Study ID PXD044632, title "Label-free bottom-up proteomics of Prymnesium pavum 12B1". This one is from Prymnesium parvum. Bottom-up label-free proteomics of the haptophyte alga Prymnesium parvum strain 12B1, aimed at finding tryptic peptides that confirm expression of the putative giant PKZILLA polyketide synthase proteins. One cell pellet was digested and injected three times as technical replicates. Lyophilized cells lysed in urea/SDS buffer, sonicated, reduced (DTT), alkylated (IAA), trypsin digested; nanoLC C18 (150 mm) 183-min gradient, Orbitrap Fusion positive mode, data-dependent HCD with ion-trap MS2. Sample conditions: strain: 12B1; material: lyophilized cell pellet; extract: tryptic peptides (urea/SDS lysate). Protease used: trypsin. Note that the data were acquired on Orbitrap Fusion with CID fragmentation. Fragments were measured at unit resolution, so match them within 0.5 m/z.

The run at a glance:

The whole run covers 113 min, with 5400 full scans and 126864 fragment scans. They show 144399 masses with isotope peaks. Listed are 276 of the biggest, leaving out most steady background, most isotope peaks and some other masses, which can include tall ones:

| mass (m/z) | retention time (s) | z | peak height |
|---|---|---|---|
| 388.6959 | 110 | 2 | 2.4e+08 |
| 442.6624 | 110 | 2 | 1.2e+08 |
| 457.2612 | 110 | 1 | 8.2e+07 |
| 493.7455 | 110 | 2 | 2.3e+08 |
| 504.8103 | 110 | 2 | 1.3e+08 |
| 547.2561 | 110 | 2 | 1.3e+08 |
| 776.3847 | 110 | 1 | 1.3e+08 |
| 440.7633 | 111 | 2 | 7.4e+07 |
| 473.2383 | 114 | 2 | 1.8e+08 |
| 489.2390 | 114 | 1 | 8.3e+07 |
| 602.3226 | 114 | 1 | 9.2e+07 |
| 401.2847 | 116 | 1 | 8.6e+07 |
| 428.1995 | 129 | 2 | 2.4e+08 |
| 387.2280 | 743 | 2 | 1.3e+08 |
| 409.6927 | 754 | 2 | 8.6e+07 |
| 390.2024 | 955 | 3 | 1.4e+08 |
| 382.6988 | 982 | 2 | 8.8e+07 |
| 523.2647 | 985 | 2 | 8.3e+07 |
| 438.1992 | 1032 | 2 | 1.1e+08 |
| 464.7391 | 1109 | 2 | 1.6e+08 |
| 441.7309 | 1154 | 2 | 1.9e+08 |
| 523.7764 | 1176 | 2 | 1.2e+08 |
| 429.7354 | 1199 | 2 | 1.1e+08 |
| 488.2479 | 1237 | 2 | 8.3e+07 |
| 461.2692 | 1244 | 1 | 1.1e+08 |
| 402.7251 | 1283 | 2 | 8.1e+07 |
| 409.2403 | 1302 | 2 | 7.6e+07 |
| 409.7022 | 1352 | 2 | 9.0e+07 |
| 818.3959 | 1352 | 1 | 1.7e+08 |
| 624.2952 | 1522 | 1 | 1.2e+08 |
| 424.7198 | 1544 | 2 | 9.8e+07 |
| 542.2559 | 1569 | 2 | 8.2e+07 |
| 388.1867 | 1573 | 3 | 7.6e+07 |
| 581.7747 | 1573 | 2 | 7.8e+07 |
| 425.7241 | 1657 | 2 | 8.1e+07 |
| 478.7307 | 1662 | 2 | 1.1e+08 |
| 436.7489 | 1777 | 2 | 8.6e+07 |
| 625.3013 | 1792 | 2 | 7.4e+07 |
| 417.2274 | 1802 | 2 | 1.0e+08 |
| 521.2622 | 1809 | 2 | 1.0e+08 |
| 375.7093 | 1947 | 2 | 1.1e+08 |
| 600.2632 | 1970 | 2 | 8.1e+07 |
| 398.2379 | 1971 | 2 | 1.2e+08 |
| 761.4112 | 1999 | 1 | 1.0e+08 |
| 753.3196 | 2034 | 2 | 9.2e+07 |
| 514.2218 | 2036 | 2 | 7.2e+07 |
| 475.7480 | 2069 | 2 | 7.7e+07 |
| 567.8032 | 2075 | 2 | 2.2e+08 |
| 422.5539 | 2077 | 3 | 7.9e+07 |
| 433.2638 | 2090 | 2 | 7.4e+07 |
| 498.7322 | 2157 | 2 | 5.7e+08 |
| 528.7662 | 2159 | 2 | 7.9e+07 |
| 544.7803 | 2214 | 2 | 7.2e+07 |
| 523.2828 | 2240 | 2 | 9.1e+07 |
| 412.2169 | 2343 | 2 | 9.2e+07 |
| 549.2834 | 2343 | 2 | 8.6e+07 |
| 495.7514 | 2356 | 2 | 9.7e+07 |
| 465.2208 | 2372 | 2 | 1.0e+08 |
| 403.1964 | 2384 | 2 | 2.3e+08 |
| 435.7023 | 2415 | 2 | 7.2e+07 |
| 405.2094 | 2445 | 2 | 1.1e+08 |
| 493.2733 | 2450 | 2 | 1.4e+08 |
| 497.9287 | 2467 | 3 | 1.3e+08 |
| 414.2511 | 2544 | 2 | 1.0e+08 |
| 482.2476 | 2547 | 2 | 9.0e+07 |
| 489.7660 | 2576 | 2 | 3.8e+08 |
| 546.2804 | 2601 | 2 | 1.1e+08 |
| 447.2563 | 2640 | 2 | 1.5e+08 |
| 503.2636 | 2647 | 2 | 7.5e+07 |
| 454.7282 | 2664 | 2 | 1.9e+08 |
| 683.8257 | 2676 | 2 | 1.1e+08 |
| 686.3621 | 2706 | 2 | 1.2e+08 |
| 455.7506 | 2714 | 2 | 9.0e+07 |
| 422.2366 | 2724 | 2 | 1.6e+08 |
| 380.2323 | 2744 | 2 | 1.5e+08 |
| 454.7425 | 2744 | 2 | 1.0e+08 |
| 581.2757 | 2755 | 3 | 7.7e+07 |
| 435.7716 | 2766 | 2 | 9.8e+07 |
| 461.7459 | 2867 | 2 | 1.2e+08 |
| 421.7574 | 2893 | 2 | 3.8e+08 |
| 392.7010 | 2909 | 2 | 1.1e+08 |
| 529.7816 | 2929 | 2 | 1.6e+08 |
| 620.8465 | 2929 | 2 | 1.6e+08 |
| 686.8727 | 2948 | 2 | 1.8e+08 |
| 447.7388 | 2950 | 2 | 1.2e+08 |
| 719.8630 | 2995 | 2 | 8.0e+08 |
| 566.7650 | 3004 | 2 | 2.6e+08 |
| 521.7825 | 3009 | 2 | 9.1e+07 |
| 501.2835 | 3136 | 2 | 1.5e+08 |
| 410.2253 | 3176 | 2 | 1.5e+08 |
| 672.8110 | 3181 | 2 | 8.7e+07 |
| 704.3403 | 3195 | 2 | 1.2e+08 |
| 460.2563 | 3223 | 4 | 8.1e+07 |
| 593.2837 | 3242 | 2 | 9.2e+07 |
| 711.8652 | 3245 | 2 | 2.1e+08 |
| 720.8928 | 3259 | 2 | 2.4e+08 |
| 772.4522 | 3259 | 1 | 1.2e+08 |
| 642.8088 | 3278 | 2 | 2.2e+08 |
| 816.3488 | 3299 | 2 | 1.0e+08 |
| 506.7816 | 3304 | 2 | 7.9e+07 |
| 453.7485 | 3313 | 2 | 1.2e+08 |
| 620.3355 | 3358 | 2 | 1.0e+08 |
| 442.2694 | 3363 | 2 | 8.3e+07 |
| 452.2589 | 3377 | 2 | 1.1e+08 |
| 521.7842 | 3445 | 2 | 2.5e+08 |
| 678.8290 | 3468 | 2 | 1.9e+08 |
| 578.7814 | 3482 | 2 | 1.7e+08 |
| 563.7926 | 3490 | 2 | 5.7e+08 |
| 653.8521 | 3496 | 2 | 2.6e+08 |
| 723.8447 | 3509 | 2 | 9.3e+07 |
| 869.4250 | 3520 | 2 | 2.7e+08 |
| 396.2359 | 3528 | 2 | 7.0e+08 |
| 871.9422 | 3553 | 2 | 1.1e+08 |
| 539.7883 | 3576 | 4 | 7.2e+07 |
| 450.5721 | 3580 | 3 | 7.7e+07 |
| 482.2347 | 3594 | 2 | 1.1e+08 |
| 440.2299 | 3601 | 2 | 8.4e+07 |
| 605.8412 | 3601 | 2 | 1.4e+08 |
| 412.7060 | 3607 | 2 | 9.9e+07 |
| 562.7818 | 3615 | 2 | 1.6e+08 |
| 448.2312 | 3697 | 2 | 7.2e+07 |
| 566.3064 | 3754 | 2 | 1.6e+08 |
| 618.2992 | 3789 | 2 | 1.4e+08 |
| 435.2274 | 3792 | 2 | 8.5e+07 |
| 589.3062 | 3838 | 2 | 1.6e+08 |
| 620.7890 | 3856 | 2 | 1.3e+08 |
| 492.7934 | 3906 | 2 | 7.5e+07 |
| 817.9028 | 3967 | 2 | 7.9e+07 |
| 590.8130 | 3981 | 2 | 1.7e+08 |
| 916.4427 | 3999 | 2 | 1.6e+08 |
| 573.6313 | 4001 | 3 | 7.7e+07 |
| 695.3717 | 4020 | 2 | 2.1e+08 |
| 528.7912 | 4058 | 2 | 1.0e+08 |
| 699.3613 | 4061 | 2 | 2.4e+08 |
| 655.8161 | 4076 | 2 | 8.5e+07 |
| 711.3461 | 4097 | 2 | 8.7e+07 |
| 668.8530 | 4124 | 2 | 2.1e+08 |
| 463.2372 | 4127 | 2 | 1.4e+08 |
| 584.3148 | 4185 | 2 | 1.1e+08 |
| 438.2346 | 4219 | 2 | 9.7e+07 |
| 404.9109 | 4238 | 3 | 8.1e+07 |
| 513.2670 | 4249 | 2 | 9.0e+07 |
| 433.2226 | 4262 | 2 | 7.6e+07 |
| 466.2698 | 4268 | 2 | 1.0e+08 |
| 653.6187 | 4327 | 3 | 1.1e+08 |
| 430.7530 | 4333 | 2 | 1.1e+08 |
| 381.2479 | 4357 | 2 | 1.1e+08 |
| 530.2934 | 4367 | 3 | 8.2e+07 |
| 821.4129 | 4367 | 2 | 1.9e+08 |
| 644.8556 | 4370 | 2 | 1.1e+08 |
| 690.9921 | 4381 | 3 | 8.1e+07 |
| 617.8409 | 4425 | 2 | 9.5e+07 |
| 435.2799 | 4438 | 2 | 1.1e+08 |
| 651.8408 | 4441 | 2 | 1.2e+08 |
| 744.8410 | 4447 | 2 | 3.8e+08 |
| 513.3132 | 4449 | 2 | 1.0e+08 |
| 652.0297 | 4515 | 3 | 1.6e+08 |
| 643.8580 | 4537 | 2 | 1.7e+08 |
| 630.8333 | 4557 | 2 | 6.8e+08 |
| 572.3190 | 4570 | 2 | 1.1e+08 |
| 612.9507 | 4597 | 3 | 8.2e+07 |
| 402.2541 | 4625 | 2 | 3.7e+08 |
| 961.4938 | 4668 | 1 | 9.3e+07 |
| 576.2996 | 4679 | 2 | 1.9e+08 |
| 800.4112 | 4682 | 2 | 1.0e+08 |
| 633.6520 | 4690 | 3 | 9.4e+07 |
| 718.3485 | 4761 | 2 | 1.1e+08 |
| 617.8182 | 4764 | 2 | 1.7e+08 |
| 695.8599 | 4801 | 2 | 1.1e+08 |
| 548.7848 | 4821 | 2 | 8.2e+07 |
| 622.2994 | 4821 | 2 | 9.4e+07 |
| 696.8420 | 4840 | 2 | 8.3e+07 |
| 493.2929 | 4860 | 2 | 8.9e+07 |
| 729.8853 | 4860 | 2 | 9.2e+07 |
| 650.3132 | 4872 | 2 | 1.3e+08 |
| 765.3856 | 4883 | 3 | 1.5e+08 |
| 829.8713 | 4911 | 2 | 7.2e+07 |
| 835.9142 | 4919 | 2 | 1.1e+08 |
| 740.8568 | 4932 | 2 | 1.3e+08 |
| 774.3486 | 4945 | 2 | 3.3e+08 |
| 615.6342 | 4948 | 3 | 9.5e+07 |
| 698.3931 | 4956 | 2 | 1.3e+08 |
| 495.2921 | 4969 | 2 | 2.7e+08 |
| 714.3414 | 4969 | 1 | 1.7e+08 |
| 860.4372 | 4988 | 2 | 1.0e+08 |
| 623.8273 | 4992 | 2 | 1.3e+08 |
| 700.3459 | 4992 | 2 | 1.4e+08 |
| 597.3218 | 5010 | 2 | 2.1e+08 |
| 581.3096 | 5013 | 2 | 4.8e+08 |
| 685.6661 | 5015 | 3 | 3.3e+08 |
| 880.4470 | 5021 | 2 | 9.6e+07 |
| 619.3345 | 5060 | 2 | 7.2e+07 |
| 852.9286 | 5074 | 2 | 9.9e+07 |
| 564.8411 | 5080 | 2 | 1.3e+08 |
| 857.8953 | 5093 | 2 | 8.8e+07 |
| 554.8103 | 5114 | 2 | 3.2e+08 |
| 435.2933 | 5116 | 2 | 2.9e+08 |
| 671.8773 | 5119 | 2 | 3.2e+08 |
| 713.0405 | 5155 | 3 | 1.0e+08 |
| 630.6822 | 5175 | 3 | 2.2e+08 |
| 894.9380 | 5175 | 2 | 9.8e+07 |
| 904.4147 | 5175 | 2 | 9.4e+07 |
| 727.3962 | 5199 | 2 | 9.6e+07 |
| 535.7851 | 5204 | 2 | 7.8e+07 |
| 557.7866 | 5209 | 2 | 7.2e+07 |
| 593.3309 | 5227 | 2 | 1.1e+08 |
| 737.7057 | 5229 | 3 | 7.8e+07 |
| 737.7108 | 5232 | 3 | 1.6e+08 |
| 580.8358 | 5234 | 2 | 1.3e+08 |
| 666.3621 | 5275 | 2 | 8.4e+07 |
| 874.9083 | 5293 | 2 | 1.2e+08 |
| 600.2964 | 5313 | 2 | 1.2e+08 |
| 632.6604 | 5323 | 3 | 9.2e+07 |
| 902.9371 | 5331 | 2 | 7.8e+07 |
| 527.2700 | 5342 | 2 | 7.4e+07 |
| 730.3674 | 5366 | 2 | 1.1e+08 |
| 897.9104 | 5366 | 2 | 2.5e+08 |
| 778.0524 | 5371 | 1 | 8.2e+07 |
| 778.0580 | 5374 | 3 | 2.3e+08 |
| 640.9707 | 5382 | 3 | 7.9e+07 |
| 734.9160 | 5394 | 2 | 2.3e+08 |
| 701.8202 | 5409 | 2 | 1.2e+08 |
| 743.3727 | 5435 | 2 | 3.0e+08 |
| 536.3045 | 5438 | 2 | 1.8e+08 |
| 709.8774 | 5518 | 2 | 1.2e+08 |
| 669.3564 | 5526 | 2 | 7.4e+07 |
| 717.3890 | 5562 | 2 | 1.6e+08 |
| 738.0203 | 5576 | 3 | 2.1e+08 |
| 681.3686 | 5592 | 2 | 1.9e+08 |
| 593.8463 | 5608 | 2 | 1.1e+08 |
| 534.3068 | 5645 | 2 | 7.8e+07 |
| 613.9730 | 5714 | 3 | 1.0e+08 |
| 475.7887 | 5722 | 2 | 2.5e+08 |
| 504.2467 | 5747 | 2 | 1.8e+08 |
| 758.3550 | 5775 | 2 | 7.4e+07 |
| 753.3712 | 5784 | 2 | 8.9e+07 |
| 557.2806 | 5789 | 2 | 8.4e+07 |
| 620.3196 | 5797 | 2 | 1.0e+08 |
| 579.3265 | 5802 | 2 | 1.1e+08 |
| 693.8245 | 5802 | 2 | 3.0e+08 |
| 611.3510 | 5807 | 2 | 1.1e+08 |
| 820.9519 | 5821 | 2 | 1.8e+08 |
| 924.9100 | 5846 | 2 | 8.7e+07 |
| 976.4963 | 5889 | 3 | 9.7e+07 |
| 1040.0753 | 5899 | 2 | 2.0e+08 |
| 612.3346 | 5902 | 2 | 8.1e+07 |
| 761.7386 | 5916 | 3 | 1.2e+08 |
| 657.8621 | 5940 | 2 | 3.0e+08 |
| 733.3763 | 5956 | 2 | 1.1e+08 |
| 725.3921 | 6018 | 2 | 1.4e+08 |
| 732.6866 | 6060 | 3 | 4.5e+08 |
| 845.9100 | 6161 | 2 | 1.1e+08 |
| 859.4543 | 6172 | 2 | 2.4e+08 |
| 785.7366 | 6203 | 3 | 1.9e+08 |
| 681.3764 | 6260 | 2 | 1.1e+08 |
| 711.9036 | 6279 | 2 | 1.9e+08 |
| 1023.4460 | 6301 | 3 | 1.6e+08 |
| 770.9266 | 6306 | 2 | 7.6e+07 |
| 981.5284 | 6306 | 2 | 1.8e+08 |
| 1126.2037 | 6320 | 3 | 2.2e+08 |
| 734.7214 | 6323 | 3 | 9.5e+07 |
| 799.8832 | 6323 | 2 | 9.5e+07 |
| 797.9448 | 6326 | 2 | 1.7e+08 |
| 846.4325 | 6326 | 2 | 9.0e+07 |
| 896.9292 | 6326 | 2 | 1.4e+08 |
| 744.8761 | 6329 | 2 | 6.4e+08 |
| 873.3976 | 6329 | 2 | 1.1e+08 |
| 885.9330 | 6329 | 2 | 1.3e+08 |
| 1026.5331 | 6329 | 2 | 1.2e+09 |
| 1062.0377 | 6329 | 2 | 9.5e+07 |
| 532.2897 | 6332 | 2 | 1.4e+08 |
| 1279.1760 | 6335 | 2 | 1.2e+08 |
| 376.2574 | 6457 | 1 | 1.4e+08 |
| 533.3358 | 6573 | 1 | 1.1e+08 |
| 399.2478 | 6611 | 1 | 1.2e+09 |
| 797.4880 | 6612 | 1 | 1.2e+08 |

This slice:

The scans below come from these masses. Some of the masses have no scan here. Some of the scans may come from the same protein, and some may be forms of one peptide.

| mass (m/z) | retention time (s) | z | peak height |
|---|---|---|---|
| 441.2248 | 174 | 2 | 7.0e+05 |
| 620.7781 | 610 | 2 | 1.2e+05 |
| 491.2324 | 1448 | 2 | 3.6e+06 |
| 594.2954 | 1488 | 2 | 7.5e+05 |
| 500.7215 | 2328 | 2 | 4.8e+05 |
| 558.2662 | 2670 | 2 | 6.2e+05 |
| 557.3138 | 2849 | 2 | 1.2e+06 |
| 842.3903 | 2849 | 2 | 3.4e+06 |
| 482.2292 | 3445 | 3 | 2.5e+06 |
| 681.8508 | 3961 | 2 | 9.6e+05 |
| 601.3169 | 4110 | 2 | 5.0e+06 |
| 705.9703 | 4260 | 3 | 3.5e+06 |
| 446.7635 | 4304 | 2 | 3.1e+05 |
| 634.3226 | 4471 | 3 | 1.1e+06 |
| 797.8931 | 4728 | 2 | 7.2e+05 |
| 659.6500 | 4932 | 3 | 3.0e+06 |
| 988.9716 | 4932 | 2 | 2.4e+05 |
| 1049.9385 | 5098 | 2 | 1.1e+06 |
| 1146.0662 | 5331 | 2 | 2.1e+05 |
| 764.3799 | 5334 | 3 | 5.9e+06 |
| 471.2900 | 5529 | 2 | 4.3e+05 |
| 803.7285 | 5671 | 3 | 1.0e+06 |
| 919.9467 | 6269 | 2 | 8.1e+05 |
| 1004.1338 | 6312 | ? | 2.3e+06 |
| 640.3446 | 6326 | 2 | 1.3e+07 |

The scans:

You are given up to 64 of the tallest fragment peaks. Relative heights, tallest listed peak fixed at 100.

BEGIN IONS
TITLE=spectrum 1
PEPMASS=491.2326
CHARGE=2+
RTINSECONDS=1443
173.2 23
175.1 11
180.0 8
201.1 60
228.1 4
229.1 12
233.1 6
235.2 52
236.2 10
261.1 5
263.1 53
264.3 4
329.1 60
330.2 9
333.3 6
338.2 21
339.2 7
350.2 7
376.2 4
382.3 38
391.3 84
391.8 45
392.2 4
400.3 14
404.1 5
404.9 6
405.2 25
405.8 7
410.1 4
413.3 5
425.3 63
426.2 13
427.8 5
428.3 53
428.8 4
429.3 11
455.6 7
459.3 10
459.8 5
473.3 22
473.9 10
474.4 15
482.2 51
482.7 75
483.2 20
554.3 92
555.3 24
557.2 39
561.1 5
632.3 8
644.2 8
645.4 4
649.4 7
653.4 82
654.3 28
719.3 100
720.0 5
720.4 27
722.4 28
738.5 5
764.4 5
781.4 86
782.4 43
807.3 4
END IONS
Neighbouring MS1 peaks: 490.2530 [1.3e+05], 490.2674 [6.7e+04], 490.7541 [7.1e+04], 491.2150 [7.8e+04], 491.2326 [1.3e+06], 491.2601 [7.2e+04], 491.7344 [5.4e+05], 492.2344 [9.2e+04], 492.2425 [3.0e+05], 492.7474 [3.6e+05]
Rank 1: AEQVESYR
Confidence in the match: almost certain
Explained peaks: a2 = 173.2, y1 = 175.1, b2 = 201.1, b3 = 329.1, y2 = 338.2, y6(2+) = 391.3, a4 = 400.3, y3 = 425.3, y3 M+1 = 426.2, b4 = 428.3, p-H2O(2+) = 482.2, y4 = 554.3, y4 M+1 = 555.3, b5 = 557.2, b6 = 644.2, y5 = 653.4, y5 M+1 = 654.3, y6-NH3 = 764.4, y6 = 781.4, y6 M+1 = 782.4, b7 = 807.3

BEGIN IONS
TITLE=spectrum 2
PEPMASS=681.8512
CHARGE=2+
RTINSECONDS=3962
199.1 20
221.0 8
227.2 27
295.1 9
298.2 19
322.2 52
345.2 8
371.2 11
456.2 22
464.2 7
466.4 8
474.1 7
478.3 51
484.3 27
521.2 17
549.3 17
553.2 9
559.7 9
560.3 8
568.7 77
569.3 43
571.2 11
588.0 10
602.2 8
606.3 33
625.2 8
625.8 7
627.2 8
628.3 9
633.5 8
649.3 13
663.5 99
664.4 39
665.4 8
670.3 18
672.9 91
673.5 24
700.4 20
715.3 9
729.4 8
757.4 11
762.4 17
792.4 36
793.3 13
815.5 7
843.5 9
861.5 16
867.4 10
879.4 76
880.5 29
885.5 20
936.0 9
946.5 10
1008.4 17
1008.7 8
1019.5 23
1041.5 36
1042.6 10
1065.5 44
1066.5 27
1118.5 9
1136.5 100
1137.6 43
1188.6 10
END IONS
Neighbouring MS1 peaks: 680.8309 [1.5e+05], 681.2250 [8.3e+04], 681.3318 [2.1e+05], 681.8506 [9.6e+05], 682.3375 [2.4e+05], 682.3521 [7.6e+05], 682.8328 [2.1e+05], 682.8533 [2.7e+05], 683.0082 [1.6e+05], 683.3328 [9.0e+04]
Rank 1: LIAGESEGGAGVFR
Confidence in the match: almost certain
Explained peaks: a2 = 199.1, b2 = 227.2, b3 = 298.2, y2 = 322.2, b5-H2O = 466.4, y4 = 478.3, b5 = 484.3, y5 = 549.3, b6-H2O = 553.2, y12(2+) = 568.7, b6 = 571.2, y6 = 606.3, y13(2+) = 625.2, y7 = 663.5, y7 M+1 = 664.4, p-H2O(2+) = 672.9, b7 = 700.4, a8 = 729.4, b8 = 757.4, y8 = 792.4, y8 M+1 = 793.3, b10-H2O = 867.4, y9 = 879.4, y9 M+1 = 880.5, b10 = 885.5, y10 = 1008.4, b12 = 1041.5, b12 M+1 = 1042.6, y11 = 1065.5, y11 M+1 = 1066.5, y12-H2O = 1118.5, y12 = 1136.5, y12 M+1 = 1137.6, b13 = 1188.6

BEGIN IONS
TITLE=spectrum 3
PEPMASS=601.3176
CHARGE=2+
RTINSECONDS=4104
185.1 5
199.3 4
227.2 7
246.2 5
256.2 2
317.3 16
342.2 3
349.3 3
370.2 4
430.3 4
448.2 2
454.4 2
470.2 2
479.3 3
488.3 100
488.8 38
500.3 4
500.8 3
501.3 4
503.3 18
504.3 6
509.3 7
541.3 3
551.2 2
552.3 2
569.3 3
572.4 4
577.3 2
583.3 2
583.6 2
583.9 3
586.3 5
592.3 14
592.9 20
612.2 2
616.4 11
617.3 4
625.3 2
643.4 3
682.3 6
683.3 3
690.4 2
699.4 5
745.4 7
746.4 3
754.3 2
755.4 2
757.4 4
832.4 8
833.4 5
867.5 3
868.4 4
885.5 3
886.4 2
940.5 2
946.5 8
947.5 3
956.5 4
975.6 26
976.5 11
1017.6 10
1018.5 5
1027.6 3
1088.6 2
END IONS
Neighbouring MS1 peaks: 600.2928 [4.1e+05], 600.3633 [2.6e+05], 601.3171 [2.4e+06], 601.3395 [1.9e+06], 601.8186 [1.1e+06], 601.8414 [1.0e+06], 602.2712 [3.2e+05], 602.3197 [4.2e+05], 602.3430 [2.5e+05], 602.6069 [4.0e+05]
Rank 1: LAANSEIWAAR
Confidence in the match: almost certain
Explained peaks: b2 = 185.1, y2 = 246.2, b3 = 256.2, y3 = 317.3, a4 = 342.2, b4 = 370.2, y4 = 503.3, y4 M+1 = 504.3, y9(2+) = 509.3, b6-NH3 = 569.3, b6 = 586.3, p-H2O(2+) = 592.3, y5 = 616.4, y5 M+1 = 617.3, b7-NH3 = 682.3, b7-NH3 M+1 = 683.3, b7 = 699.4, y6 = 745.4, y6 M+1 = 746.4, y7 = 832.4, y7 M+1 = 833.4, b8-H2O = 867.5, b8-NH3 = 868.4, b8 = 885.5, y8 = 946.5, y8 M+1 = 947.5, b9 = 956.5, y9 = 1017.6, y9 M+1 = 1018.5, b10 = 1027.6

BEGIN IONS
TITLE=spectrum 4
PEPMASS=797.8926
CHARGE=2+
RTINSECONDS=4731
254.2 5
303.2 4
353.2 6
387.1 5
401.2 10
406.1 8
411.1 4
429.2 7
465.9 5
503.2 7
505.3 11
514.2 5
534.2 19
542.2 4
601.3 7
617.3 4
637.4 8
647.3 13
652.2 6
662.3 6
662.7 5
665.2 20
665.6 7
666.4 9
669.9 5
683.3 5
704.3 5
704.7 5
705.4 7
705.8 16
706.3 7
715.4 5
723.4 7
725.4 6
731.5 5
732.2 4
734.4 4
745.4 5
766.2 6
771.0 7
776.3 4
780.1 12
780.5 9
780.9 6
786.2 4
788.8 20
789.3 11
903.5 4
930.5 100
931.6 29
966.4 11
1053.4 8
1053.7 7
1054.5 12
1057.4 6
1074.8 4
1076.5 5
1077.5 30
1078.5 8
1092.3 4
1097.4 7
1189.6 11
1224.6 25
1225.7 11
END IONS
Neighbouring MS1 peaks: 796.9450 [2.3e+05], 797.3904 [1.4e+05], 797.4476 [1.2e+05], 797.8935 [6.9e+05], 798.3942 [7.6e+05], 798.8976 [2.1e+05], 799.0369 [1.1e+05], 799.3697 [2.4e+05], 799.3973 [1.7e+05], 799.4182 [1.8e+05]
Rank 1: ALSVFM[Oxidation]PESNSLQR
Confidence in the match: almost certain
Explained peaks: b3-H2O = 254.2, y2 = 303.2, b4-H2O = 353.2, y8(2+) = 465.9, y4 = 503.2, y5 = 617.3, a6 = 637.4, b6-H2O = 647.3, y11(2+) = 662.3, b6 = 665.2, y6 = 704.3, y12(2+) = 705.8, a7 = 734.4, p-H2O(2+) = 788.8, y8 = 930.5, y8 M+1 = 931.6, y9 = 1077.5, y9 M+1 = 1078.5, b10 = 1092.3, y10 = 1224.6, y10 M+1 = 1225.7

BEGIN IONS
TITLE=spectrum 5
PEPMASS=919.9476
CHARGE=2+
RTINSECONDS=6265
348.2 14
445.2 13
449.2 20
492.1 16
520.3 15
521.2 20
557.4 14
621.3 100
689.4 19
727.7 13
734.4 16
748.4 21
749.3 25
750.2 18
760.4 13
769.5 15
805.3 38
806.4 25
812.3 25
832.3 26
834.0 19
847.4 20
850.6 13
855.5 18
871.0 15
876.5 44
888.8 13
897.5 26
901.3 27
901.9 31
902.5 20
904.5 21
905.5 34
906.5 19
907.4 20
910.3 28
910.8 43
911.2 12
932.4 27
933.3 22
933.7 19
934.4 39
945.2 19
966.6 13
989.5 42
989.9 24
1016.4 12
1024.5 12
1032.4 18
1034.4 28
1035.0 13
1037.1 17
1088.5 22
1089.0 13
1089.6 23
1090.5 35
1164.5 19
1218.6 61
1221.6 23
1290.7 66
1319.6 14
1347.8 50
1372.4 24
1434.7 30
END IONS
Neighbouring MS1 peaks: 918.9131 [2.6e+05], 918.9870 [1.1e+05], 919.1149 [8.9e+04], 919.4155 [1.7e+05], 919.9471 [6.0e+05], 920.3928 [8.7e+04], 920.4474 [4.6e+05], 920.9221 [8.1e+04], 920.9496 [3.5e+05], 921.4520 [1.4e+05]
Rank 1: GDTMSGPGFLAAITATNSK
Confidence in the match: almost certain
Explained peaks: y3 = 348.2, y4 = 449.2, b5 = 492.1, y5 = 520.3, a6 = 521.2, y6 = 621.3, y7 = 734.4, y8 = 805.3, y8 M+1 = 806.4, b9-H2O = 832.3, y17(2+) = 834.0, y9 = 876.5, p-H2O(2+) = 910.8, y10 = 989.5, b11-H2O = 1016.4, b11 = 1034.4, b13 = 1218.6, y13 = 1290.7, b14 = 1319.6, y14 = 1347.8, y15 = 1434.7

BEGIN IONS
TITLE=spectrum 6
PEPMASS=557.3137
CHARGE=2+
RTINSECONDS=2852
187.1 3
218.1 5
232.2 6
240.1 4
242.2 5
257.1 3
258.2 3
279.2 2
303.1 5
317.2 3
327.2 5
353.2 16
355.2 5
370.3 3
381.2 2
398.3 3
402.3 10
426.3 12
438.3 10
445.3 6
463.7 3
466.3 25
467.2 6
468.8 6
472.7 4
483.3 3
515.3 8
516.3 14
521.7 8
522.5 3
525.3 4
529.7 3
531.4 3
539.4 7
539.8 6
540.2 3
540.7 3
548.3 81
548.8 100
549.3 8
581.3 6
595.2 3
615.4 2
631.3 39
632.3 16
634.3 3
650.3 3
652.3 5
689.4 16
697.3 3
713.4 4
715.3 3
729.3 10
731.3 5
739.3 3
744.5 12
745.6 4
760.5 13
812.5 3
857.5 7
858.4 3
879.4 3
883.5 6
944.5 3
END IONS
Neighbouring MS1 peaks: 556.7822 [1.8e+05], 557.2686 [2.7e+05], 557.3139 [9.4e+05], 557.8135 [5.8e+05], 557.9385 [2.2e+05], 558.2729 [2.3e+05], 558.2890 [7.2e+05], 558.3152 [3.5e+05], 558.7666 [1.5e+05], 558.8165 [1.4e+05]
Rank 1: QQLIDAQVAK
Confidence in the match: almost certain
Explained peaks: y2 = 218.1, b2-NH3 = 240.1, b2 = 257.1, y3 = 317.2, b3-NH3 = 353.2, b3 = 370.3, y4 = 445.3, b4-NH3 = 466.3, b4-NH3 M+1 = 467.2, b4 = 483.3, y5 = 516.3, p-H2O(2+) = 548.3, b5-NH3 = 581.3, y6 = 631.3, y6 M+1 = 632.3, b6-NH3 = 652.3, y7 = 744.5, y7 M+1 = 745.6, y8 = 857.5, y8 M+1 = 858.4, b8-NH3 = 879.4

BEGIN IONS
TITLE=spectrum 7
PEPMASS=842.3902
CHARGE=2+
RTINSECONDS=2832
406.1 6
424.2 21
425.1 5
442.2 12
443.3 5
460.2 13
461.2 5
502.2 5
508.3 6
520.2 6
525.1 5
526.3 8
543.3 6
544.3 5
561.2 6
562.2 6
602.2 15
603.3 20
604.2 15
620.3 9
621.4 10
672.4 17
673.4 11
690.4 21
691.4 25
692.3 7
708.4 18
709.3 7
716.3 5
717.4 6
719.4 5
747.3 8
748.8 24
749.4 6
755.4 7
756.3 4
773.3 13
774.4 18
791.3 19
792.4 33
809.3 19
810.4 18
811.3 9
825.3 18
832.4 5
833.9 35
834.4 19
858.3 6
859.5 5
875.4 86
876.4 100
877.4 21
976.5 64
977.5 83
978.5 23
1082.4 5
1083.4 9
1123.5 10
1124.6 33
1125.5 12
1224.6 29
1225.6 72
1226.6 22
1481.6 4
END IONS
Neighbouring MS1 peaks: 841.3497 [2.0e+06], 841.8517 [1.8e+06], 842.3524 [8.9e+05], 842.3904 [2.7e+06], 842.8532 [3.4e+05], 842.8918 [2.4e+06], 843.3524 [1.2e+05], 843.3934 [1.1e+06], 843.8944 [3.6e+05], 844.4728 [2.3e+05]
Rank 1: no confident match

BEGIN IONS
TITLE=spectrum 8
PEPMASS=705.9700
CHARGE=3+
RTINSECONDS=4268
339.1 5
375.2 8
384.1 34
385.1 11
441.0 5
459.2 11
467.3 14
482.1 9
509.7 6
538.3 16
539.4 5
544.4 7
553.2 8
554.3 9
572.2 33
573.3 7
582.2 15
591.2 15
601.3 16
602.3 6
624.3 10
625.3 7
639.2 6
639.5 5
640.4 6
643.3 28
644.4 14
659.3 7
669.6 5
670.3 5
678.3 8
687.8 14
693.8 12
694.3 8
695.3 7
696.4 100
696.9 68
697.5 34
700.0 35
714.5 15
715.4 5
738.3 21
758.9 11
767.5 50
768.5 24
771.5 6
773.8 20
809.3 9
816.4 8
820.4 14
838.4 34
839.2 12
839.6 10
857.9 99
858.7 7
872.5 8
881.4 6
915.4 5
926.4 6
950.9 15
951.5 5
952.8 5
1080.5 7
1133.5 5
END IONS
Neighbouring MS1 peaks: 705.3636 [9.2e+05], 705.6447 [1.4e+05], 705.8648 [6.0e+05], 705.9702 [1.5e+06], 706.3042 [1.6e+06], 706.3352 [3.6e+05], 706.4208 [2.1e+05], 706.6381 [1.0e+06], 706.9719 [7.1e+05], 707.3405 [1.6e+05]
Rank 1: QSADPAAASALDHAIDDC[Carbamidomethyl]C[Carbamidomethyl]K
Confidence in the match: almost certain
Explained peaks: b4-H2O = 384.1, b4-H2O M+1 = 385.1, y3 = 467.3, b6-NH3 = 553.2, y4 = 582.2, b7-NH3 or y10(2+) = 624.3, y11(2+) = 659.3, y12-H2O(2+) = 693.8, p-H2O(3+) = 700.0, y13(2+) = 738.3, b16-H2O(2+) = 758.9, y14(2+) = 773.8, y15(2+) = 809.3, y16(2+) = 857.9, y7 = 881.4, y17(2+) = 915.4, y18(2+) = 950.9, y9 = 1133.5

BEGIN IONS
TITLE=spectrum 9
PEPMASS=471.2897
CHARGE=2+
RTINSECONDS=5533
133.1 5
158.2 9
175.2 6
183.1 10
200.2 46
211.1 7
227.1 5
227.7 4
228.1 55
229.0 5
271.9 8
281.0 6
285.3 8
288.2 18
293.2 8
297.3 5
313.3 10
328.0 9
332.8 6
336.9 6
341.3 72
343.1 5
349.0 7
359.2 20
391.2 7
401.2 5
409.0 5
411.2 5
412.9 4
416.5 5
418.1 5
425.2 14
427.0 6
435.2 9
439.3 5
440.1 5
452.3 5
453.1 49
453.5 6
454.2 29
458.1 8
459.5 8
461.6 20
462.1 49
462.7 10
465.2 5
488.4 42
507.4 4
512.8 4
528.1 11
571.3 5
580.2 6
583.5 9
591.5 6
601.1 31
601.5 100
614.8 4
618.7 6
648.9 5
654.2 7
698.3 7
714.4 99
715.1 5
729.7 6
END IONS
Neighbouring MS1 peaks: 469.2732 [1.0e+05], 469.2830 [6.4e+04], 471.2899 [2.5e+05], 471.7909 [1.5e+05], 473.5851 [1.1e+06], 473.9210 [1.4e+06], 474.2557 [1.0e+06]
Rank 1: NLLLEALR
Confidence in the match: almost certain
Explained peaks: y1-NH3 = 158.2, y1 = 175.2, a2 = 200.2, b2-NH3 = 211.1, b2 = 228.1, y2 = 288.2, a3 = 313.3, b3 = 341.3, y3 = 359.2, p-H2O(2+) = 462.1, y4 = 488.4, b5 = 583.5, y5 = 601.5, y6 = 714.4

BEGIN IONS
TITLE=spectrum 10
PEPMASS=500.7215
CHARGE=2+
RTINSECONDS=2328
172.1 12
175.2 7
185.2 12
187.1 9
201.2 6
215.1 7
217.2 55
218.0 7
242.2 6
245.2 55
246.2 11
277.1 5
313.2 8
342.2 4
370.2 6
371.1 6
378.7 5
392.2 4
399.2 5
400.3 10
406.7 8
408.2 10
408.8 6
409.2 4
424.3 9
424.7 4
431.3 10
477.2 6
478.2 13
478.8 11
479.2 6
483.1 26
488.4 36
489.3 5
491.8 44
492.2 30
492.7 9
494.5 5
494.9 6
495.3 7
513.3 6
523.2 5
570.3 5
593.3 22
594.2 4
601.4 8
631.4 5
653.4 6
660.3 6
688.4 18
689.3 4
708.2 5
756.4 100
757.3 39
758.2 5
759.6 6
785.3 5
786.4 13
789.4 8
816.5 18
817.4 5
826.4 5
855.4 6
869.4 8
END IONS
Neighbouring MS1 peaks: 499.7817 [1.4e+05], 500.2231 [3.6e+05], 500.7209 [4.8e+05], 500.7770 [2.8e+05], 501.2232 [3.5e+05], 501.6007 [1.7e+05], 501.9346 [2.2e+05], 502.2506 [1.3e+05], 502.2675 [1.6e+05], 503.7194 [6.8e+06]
Rank 1: MLYDSTDR
Confidence in the match: almost certain
Explained peaks: y1 = 175.2, a2 = 217.2, b2 = 245.2, y6(2+) = 378.7, b3 = 408.2, y4 = 478.2, p-H2O(2+) = 491.8, a4 = 495.3, b4 = 523.2, y5 = 593.3, y5 M+1 = 594.2, y6 = 756.4, y6 M+1 = 757.3, b7 = 826.4, y7 = 869.4

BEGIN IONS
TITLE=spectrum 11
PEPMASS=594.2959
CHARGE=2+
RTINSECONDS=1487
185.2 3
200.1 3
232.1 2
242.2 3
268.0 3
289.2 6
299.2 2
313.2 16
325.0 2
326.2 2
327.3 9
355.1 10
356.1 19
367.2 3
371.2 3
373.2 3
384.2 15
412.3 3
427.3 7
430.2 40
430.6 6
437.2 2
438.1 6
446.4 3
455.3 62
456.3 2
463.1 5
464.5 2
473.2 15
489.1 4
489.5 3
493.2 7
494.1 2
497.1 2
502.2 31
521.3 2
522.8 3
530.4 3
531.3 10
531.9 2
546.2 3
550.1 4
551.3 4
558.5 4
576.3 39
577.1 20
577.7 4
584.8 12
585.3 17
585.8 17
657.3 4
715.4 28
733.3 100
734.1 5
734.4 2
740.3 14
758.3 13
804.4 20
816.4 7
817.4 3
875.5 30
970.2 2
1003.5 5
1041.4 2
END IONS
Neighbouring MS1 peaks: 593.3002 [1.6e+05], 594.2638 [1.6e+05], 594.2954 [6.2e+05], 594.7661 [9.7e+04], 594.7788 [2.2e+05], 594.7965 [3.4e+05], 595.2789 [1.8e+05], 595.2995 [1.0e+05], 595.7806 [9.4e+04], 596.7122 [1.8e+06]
Rank 1: AIQAAPDTSDAK
Confidence in the match: almost certain
Explained peaks: b2 = 185.2, y2-H2O = 200.1, b3 = 313.2, a4 = 356.1, b4 = 384.2, a5 = 427.3, b5-H2O = 437.2, b5 = 455.3, b5 M+1 = 456.3, y10(2+) = 502.2, y5 = 521.3, p-H2O(2+) = 585.3, y7-H2O = 715.4, y7 = 733.3, y8 = 804.4, y9 = 875.5, y10 = 1003.5

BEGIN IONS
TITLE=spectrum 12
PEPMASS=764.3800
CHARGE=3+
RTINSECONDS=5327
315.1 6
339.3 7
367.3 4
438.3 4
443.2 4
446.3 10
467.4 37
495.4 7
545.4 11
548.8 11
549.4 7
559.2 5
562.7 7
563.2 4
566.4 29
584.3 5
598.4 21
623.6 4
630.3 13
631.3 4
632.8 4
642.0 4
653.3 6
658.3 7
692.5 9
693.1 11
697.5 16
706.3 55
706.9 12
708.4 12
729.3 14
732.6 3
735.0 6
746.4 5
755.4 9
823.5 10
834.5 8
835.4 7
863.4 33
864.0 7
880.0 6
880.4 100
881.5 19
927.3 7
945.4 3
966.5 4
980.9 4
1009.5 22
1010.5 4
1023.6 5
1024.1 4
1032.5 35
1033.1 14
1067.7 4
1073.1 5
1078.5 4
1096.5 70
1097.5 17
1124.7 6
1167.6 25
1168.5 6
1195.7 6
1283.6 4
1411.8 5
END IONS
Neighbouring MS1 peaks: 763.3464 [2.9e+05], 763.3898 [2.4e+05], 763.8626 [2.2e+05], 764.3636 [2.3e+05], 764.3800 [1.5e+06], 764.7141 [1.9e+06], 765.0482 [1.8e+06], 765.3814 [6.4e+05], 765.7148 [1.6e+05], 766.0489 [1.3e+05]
Rank 1: VKPIGAPGC[Carbamidomethyl]PFASEGDYVDALK
Confidence in the match: almost certain
Explained peaks: b4 = 438.3, y4 = 446.3, a5 = 467.4, b5 = 495.4, y5 = 545.4, y10(2+) = 548.8, b6-NH3 = 549.4, b11(2+) = 562.7, b6 = 566.4, y11(2+) = 584.3, b12(2+) = 598.4, b13-H2O(2+) = 632.8, b13(2+) = 642.0, a8 = 692.5, b14-H2O(2+) or y13-H2O(2+) = 697.5, y13(2+) or b14(2+) = 706.3, y6 = 708.4, b15(2+) = 735.0, y7 = 823.5, y16(2+) = 863.4, y8 or b9 = 880.4, b19(2+) = 980.9, y9 = 1009.5, y9 M+1 = 1010.5, y20-H2O(2+) = 1023.6, y20(2+) = 1032.5, b21(2+) = 1073.1, y10-H2O = 1078.5, y10 = 1096.5, y10 M+1 = 1097.5, b11 = 1124.7, y11 = 1167.6, y11 M+1 = 1168.5, b12 = 1195.7

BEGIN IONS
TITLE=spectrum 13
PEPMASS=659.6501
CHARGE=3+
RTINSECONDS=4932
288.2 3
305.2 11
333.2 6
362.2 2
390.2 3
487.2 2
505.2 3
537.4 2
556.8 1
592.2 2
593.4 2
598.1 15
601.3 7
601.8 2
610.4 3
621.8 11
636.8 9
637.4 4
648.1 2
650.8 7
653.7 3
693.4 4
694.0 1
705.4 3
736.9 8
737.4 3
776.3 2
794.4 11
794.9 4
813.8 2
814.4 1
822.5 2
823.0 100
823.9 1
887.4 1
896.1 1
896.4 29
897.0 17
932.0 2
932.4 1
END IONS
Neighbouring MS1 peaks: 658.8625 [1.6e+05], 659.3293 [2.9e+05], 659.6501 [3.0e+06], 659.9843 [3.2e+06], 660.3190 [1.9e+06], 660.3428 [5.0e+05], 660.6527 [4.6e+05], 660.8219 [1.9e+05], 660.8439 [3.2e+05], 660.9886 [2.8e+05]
Rank 1: GGAFGDSLAGAGGENTFLHAK
Confidence in the match: highly likely
Explained peaks: a4 = 305.2, b4 = 333.2, b5 = 390.2, b6 = 505.2, y10(2+) = 537.4, b7 = 592.2, y18(3+) = 598.1, y12(2+) = 601.3, y19(3+) = 621.8, y13(2+) = 636.8, p-H2O(3+) = 653.7, y14(2+) = 693.4, b8 = 705.4, y15(2+) = 736.9, b9 = 776.3, y16(2+) = 794.4, y17(2+) = 823.0, y18(2+) = 896.4

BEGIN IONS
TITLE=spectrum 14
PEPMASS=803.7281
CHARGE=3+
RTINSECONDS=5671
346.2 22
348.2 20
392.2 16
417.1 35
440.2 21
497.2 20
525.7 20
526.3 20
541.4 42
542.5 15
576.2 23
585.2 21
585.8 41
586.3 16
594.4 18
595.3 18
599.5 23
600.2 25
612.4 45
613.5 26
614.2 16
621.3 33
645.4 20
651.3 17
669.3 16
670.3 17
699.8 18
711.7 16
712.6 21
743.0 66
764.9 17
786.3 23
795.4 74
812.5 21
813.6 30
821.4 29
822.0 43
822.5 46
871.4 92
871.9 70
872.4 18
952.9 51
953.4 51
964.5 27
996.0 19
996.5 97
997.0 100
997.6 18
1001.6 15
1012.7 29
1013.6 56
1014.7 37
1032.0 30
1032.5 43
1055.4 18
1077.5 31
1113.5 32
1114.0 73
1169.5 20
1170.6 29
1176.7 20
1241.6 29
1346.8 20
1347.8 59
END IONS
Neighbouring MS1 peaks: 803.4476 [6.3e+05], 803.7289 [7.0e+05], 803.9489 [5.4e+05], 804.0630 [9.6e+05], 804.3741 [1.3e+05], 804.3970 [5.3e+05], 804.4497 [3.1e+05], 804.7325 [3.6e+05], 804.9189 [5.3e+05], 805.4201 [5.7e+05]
Rank 1: IAYASYVDESLFGNPHATAVQR
Confidence in the match: almost certain
Explained peaks: b3 = 348.2, y10(2+) = 525.7, y11(2+) = 599.5, y6 = 645.4, b6-H2O = 651.3, b6 = 669.3, y13(2+) or b13-H2O(2+) = 699.8, y15(2+) = 821.4, y16(2+) = 871.4, y17(2+) = 952.9, y20(2+) = 1113.5

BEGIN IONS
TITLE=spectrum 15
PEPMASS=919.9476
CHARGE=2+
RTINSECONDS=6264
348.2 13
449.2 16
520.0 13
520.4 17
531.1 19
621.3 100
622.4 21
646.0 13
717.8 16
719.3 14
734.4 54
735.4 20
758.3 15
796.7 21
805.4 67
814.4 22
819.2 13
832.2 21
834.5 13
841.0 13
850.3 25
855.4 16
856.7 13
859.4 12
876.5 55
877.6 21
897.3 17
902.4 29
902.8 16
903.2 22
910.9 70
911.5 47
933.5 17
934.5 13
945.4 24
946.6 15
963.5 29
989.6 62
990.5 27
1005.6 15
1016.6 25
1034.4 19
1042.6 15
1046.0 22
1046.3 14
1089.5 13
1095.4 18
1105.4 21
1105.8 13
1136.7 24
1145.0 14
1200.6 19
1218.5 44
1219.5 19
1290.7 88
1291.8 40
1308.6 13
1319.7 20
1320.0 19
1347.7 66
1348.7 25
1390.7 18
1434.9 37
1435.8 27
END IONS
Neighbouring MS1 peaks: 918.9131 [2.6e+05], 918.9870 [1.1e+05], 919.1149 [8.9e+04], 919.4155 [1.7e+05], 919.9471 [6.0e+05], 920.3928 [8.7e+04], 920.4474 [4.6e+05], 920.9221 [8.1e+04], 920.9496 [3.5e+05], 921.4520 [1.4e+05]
Same precursor as scan 5 and at about the same time. The peaks in common include scan 5's y6, y7, y8, y9, y10, y13, y14 and y15.
Rank 1: GDTMSGPGFLAAITATNSK
Confidence in the match: almost certain
Explained peaks: y3 = 348.2, y4 = 449.2, y5 = 520.4, b6-H2O = 531.1, y6 = 621.3, y6 M+1 = 622.4, y13(2+) = 646.0, y15(2+) = 717.8, y7 = 734.4, y7 M+1 = 735.4, y8 = 805.4, b9 = 850.3, y9 = 876.5, y9 M+1 = 877.6, p-H2O(2+) = 910.9, b10-H2O = 945.4, b10-H2O M+1 = 946.6, b10 = 963.5, y10 = 989.6, y10 M+1 = 990.5, b11 = 1034.4, b12 = 1105.4, y11 = 1136.7, b13-H2O = 1200.6, b13 = 1218.5, b13 M+1 = 1219.5, y13 = 1290.7, y13 M+1 = 1291.8, b14 = 1319.7, y14 = 1347.7, y14 M+1 = 1348.7, b15 = 1390.7, y15 = 1434.9, y15 M+1 = 1435.8

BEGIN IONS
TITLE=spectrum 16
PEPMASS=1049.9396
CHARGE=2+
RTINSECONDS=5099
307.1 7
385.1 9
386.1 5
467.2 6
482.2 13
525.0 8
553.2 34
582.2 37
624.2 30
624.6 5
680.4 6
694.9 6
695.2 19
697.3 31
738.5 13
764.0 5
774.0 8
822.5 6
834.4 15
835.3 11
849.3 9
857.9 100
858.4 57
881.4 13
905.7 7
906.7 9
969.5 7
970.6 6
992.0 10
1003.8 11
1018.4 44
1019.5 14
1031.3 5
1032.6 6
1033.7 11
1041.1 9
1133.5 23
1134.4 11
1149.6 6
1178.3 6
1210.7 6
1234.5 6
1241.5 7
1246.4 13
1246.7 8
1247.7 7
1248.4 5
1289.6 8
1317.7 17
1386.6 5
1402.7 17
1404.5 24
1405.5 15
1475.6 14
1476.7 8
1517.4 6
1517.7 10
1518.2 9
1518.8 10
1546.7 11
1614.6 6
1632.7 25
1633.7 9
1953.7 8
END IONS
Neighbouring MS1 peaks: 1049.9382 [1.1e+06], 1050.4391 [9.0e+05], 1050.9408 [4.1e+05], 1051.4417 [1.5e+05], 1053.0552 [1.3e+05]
Against scan 8, the neutral mass is about 17.02 Da lighter. Shared peaks include that scan's y3, y4, y7, y9, y13(2+), y14(2+) and y16(2+).
Rank 1: [Gln->pyro-Glu]-QSADPAAASALDHAIDDC[Carbamidomethyl]C[Carbamidomethyl]K
Confidence in the match: almost certain
Explained peaks: y2 = 307.1, b4 = 385.1, y3 = 467.2, b5 = 482.2, a6 = 525.0, b6 = 553.2, y4 = 582.2, b7 = 624.2, b8 = 695.2, y5 = 697.3, y13(2+) = 738.5, y14(2+) = 774.0, y16(2+) = 857.9, y7 = 881.4, y8 = 1018.4, y8 M+1 = 1019.5, p-H2O(2+) = 1041.1, y9 = 1133.5, y9 M+1 = 1134.4, y10 = 1246.4, b14 = 1289.6, y11 = 1317.7, y12-H2O = 1386.6, b15 = 1402.7, y12 = 1404.5, y12 M+1 = 1405.5, y13 = 1475.6, y13 M+1 = 1476.7, b16 = 1517.7, y14 = 1546.7, b17-H2O = 1614.6, b17 = 1632.7, b17 M+1 = 1633.7

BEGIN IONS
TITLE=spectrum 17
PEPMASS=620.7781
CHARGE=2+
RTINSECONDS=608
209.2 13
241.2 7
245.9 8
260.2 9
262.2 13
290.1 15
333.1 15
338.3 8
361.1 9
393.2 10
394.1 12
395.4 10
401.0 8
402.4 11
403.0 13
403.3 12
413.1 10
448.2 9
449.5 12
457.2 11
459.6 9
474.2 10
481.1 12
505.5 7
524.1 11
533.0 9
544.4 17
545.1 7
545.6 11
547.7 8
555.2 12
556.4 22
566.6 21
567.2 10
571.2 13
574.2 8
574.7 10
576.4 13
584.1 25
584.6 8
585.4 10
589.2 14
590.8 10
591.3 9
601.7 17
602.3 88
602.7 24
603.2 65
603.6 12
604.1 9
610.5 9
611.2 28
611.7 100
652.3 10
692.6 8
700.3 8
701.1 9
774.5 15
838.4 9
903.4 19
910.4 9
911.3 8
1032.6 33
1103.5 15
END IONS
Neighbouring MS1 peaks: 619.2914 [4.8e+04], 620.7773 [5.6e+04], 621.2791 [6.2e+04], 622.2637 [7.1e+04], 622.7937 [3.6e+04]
Rank 1: HAEEGQADVER
Confidence in the match: almost certain
Explained peaks: b2 = 209.2, b3 = 338.3, y3 = 403.3, b5 = 524.1, y5 = 589.2, p-H2O(2+) = 611.7, b6 = 652.3, y6-NH3 = 700.3, y7 = 774.5, b8 = 838.4, y8 = 903.4, y9 = 1032.6, y10 = 1103.5

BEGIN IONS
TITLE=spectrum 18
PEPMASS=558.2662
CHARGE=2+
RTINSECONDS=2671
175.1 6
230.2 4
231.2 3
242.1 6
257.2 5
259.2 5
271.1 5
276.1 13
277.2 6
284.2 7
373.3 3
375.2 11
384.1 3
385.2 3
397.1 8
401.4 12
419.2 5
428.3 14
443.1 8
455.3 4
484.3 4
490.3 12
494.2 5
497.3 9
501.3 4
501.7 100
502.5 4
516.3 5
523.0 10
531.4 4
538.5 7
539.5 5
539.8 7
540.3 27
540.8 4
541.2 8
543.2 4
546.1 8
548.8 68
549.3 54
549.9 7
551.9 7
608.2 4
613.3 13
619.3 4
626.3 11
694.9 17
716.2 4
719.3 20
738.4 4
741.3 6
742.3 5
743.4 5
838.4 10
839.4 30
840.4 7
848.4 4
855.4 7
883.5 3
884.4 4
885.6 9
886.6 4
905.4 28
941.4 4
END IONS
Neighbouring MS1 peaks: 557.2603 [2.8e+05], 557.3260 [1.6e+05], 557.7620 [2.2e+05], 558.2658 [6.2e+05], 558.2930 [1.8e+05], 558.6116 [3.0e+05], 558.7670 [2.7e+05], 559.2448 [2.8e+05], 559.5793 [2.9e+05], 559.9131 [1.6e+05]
Rank 1: LPGEGGDDSLR
Confidence in the match: almost certain
Explained peaks: y1 = 175.1, y2-NH3 = 271.1, y3 = 375.2, b4 = 397.1, y4 = 490.3, y10(2+) = 501.7, p-H2O(2+) = 548.8, b7-H2O = 608.2, b7 = 626.3, y7 = 719.3, b8 = 741.3, y8 = 848.4, y9 = 905.4, b10 = 941.4

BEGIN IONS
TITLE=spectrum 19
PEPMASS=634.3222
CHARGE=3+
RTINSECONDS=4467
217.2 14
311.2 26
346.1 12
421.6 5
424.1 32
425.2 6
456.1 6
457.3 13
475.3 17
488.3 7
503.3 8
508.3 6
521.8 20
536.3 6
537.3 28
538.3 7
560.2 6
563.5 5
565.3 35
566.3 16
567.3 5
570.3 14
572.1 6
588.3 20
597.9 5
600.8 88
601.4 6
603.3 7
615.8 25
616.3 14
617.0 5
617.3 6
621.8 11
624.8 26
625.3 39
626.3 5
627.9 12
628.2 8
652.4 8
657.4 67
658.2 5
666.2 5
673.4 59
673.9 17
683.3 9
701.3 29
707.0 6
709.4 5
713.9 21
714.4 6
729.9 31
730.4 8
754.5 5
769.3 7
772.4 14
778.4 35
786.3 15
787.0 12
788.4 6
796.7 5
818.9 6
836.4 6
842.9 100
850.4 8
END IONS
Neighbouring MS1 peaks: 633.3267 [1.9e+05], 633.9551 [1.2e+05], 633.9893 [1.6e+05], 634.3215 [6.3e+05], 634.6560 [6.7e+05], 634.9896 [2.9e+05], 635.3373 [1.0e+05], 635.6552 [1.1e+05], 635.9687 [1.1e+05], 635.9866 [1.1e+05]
Rank 1: SEEELLASEATERPLAR
Confidence in the match: almost certain
Explained peaks: b2 = 217.2, b3 = 346.1, y8(2+) or b4-H2O = 457.3, b4 = 475.3, y10(2+) = 565.3, b5-H2O = 570.3, b5 = 588.3, y11(2+) = 600.8, y12(2+) = 657.4, b6-H2O = 683.3, b6 = 701.3, y13(2+) = 713.9, b7-H2O = 754.5, b7 = 772.4, y14(2+) = 778.4, y15(2+) = 842.9

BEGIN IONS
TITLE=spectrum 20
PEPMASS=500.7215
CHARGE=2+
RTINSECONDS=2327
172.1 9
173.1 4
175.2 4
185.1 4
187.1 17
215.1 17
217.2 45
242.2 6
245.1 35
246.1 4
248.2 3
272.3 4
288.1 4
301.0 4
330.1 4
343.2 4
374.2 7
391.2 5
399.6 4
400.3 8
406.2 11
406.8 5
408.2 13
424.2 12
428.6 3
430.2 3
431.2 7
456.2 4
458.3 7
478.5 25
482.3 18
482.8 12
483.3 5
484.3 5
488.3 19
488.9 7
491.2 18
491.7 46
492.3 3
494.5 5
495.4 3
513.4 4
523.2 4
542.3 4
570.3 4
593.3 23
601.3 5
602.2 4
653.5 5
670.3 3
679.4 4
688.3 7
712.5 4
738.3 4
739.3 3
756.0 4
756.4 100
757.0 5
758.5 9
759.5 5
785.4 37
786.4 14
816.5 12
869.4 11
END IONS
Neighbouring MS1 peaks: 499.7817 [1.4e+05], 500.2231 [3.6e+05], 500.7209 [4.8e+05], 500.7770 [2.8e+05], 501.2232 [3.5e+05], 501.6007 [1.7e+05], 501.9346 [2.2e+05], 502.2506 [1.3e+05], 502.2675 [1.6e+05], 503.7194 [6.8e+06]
Same precursor as scan 10 and at about the same time. Recurring here: scan 10's b2, b3, b4, y1, y5, y6 and y7.
Rank 1: MLYDSTDR
Confidence in the match: almost certain
Explained peaks: y1 = 175.2, a2 = 217.2, b2 = 245.1, y3-NH3 = 374.2, y3 = 391.2, b3 = 408.2, p-H2O(2+) = 491.7, b4 = 523.2, y5 = 593.3, y6-H2O = 738.3, y6 = 756.4, y7 = 869.4

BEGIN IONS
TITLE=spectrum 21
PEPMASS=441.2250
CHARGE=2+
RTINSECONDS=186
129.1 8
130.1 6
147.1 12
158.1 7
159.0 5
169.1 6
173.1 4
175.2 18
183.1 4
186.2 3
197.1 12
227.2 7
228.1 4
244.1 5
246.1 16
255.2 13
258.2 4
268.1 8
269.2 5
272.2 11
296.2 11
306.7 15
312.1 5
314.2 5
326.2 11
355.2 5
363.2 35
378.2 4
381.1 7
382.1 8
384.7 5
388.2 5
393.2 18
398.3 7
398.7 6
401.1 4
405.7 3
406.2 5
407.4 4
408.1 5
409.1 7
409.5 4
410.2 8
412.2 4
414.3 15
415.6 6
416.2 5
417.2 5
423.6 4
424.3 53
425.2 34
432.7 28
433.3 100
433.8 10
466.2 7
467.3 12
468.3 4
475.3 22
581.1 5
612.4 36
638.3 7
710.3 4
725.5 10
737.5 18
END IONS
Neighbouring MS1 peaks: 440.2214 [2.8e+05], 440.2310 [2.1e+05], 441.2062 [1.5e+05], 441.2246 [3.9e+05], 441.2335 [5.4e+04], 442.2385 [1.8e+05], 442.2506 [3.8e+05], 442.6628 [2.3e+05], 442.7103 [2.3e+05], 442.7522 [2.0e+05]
Rank 1: TAENPPPR
Confidence in the match: about even
Explained peaks: y1-NH3 = 158.1, b2 = 173.1, y1 = 175.2, y2-NH3 = 255.2, y2 = 272.2, b4-H2O = 398.3, b4 = 416.2, y4 = 466.2

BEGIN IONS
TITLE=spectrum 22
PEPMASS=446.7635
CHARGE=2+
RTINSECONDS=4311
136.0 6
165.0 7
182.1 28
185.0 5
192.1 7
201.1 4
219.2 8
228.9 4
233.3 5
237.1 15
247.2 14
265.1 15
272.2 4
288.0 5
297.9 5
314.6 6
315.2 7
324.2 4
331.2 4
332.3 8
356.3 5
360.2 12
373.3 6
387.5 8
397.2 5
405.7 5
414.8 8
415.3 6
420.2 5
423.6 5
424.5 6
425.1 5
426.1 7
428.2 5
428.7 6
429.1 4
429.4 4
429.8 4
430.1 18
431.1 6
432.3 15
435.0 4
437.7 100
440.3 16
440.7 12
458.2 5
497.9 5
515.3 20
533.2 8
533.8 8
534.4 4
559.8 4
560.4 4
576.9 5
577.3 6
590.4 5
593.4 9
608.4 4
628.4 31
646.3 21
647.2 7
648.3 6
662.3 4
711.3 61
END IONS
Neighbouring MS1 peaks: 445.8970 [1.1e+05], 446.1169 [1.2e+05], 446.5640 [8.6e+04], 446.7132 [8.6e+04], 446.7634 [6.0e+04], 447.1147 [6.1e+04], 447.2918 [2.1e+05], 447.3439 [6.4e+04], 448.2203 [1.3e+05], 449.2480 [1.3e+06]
Rank 1: YTLGAVLR
Confidence in the match: more likely than not
Explained peaks: a2 = 237.1, b2-H2O = 247.2, b2 = 265.1, b3-H2O = 360.2, p-H2O(2+) = 437.7, y4-H2O = 440.3, y5 = 515.3, y6 = 628.4

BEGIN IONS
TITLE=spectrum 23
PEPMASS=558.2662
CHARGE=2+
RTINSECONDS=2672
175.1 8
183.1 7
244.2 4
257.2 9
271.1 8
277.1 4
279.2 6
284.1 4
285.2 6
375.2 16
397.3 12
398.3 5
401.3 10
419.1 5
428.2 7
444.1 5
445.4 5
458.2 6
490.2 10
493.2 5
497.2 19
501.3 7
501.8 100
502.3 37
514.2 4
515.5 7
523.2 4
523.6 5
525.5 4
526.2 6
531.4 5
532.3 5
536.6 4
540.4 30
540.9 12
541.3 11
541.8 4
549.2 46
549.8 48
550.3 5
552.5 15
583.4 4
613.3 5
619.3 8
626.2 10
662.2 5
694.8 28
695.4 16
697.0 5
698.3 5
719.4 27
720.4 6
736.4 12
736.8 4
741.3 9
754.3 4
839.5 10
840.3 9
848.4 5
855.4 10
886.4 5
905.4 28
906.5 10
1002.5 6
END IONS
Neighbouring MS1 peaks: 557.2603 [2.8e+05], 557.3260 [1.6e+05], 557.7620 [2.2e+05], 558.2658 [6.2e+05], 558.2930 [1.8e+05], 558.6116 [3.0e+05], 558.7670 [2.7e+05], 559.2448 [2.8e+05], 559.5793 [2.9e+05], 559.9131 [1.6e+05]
The same precursor as scan 18 and at about the same time. The peaks in common include that scan's b8, y1, y3, y4, y7, y8, y9 and y10(2+).
Rank 1: LPGEGGDDSLR
Confidence in the match: almost certain
Explained peaks: y1 = 175.1, a2 = 183.1, y3 = 375.2, b4 = 397.3, y4 = 490.2, b6-H2O = 493.2, y10(2+) = 501.8, p-H2O(2+) = 549.2, b7 = 626.2, y6 = 662.2, y7 = 719.4, y7 M+1 = 720.4, b8 = 741.3, y8 = 848.4, y9 = 905.4, y9 M+1 = 906.5, y10 = 1002.5

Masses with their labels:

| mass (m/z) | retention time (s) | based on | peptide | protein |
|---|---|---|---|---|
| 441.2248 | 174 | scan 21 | TAENPPPR (uncertain) | Uncharacterized protein (A0AB34JRH9), if the peptide is right |
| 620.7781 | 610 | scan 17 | HAEEGQADVER | GrpE protein homolog (A0AB34IXJ7) |
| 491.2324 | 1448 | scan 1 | AEQVESYR | Uncharacterized protein (A0AB34KCC6) |
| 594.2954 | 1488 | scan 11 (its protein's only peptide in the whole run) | AIQAAPDTSDAK | WD repeat-containing protein 63 (A0AB34J7N3) (rests on one peptide) |
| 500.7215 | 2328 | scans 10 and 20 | MLYDSTDR | Trichohyalin-plectin-homology domain-containing protein (A0AB34K8E8) |
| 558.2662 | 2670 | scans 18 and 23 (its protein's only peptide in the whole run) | LPGEGGDDSLR | DCD domain-containing protein (A0AB34IK09) (rests on one peptide) |
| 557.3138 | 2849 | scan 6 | QQLIDAQVAK | Trichohyalin-plectin-homology domain-containing protein (A0AB34K8E8) |
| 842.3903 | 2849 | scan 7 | not assigned | - |
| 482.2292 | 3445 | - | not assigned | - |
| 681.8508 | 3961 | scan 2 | LIAGESEGGAGVFR | aspartate--tRNA ligase (A0AB34JH65) |
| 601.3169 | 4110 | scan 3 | LAANSEIWAAR | Uncharacterized protein (A0AB34KCC6) |
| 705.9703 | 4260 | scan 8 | QSADPAAASALDHAIDDC[Carbamidomethyl]C[Carbamidomethyl]K | Ubiquitin-like domain-containing protein (A0AB34JSS4) |
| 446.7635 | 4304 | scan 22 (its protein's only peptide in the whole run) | YTLGAVLR (uncertain) | EF-hand domain-containing protein (A0AB34JP15), if the peptide is right (rests on one peptide) |
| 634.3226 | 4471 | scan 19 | SEEELLASEATERPLAR | aspartate--tRNA ligase (A0AB34JH65) |
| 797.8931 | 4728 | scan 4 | ALSVFM[Oxidation]PESNSLQR | Uncharacterized protein (A0AB34KCC6) |
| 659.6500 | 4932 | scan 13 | GGAFGDSLAGAGGENTFLHAK | Uncharacterized protein (A0AB34KCC6) |
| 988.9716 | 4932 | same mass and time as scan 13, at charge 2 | GGAFGDSLAGAGGENTFLHAK | Uncharacterized protein (A0AB34KCC6) |
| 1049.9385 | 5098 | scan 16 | [Gln->pyro-Glu]-QSADPAAASALDHAIDDC[Carbamidomethyl]C[Carbamidomethyl]K | Ubiquitin-like domain-containing protein (A0AB34JSS4) |
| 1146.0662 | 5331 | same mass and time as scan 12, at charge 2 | VKPIGAPGC[Carbamidomethyl]PFASEGDYVDALK | Ubiquitin-like domain-containing protein (A0AB34JSS4) |
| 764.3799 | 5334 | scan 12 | VKPIGAPGC[Carbamidomethyl]PFASEGDYVDALK | Ubiquitin-like domain-containing protein (A0AB34JSS4) |
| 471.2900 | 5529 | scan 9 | NLLLEALR | GrpE protein homolog (A0AB34IXJ7) |
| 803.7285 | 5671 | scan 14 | IAYASYVDESLFGNPHATAVQR | Trichohyalin-plectin-homology domain-containing protein (A0AB34K8E8) |
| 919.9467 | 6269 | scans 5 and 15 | GDTMSGPGFLAAITATNSK | Uncharacterized protein (A0AB34KCC6) |
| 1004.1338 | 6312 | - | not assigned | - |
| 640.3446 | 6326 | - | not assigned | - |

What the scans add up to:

- Scans 1, 3, 4, 5, 13 and 15: 5 peptides of Uncharacterized protein (AB1Y20_001363, A0AB34KCC6). These scans cover residues 128-141, 163-181, 208-228 and 256-274 of its 329 residues.
- Scans 2 and 19: 2 peptides of aspartate--tRNA ligase (AB1Y20_022768, A0AB34JH65). These scans cover residues 249-265 and 318-331 of its 596 residues.
- Scans 6, 10, 14 and 20: 3 peptides of Trichohyalin-plectin-homology domain-containing protein (AB1Y20_000225, A0AB34K8E8). These scans cover residues 9-30, 135-142 and 322-331 of its 503 residues.
- Scans 8, 12 and 16: 2 peptides of Ubiquitin-like domain-containing protein (AB1Y20_019532, A0AB34JSS4). These scans cover residues 151-172 and 186-205 of its 210 residues.
- Scans 9 and 17: 2 peptides of GrpE protein homolog (AB1Y20_007655, A0AB34IXJ7). These scans cover residues 50-60 and 162-169 of its 236 residues.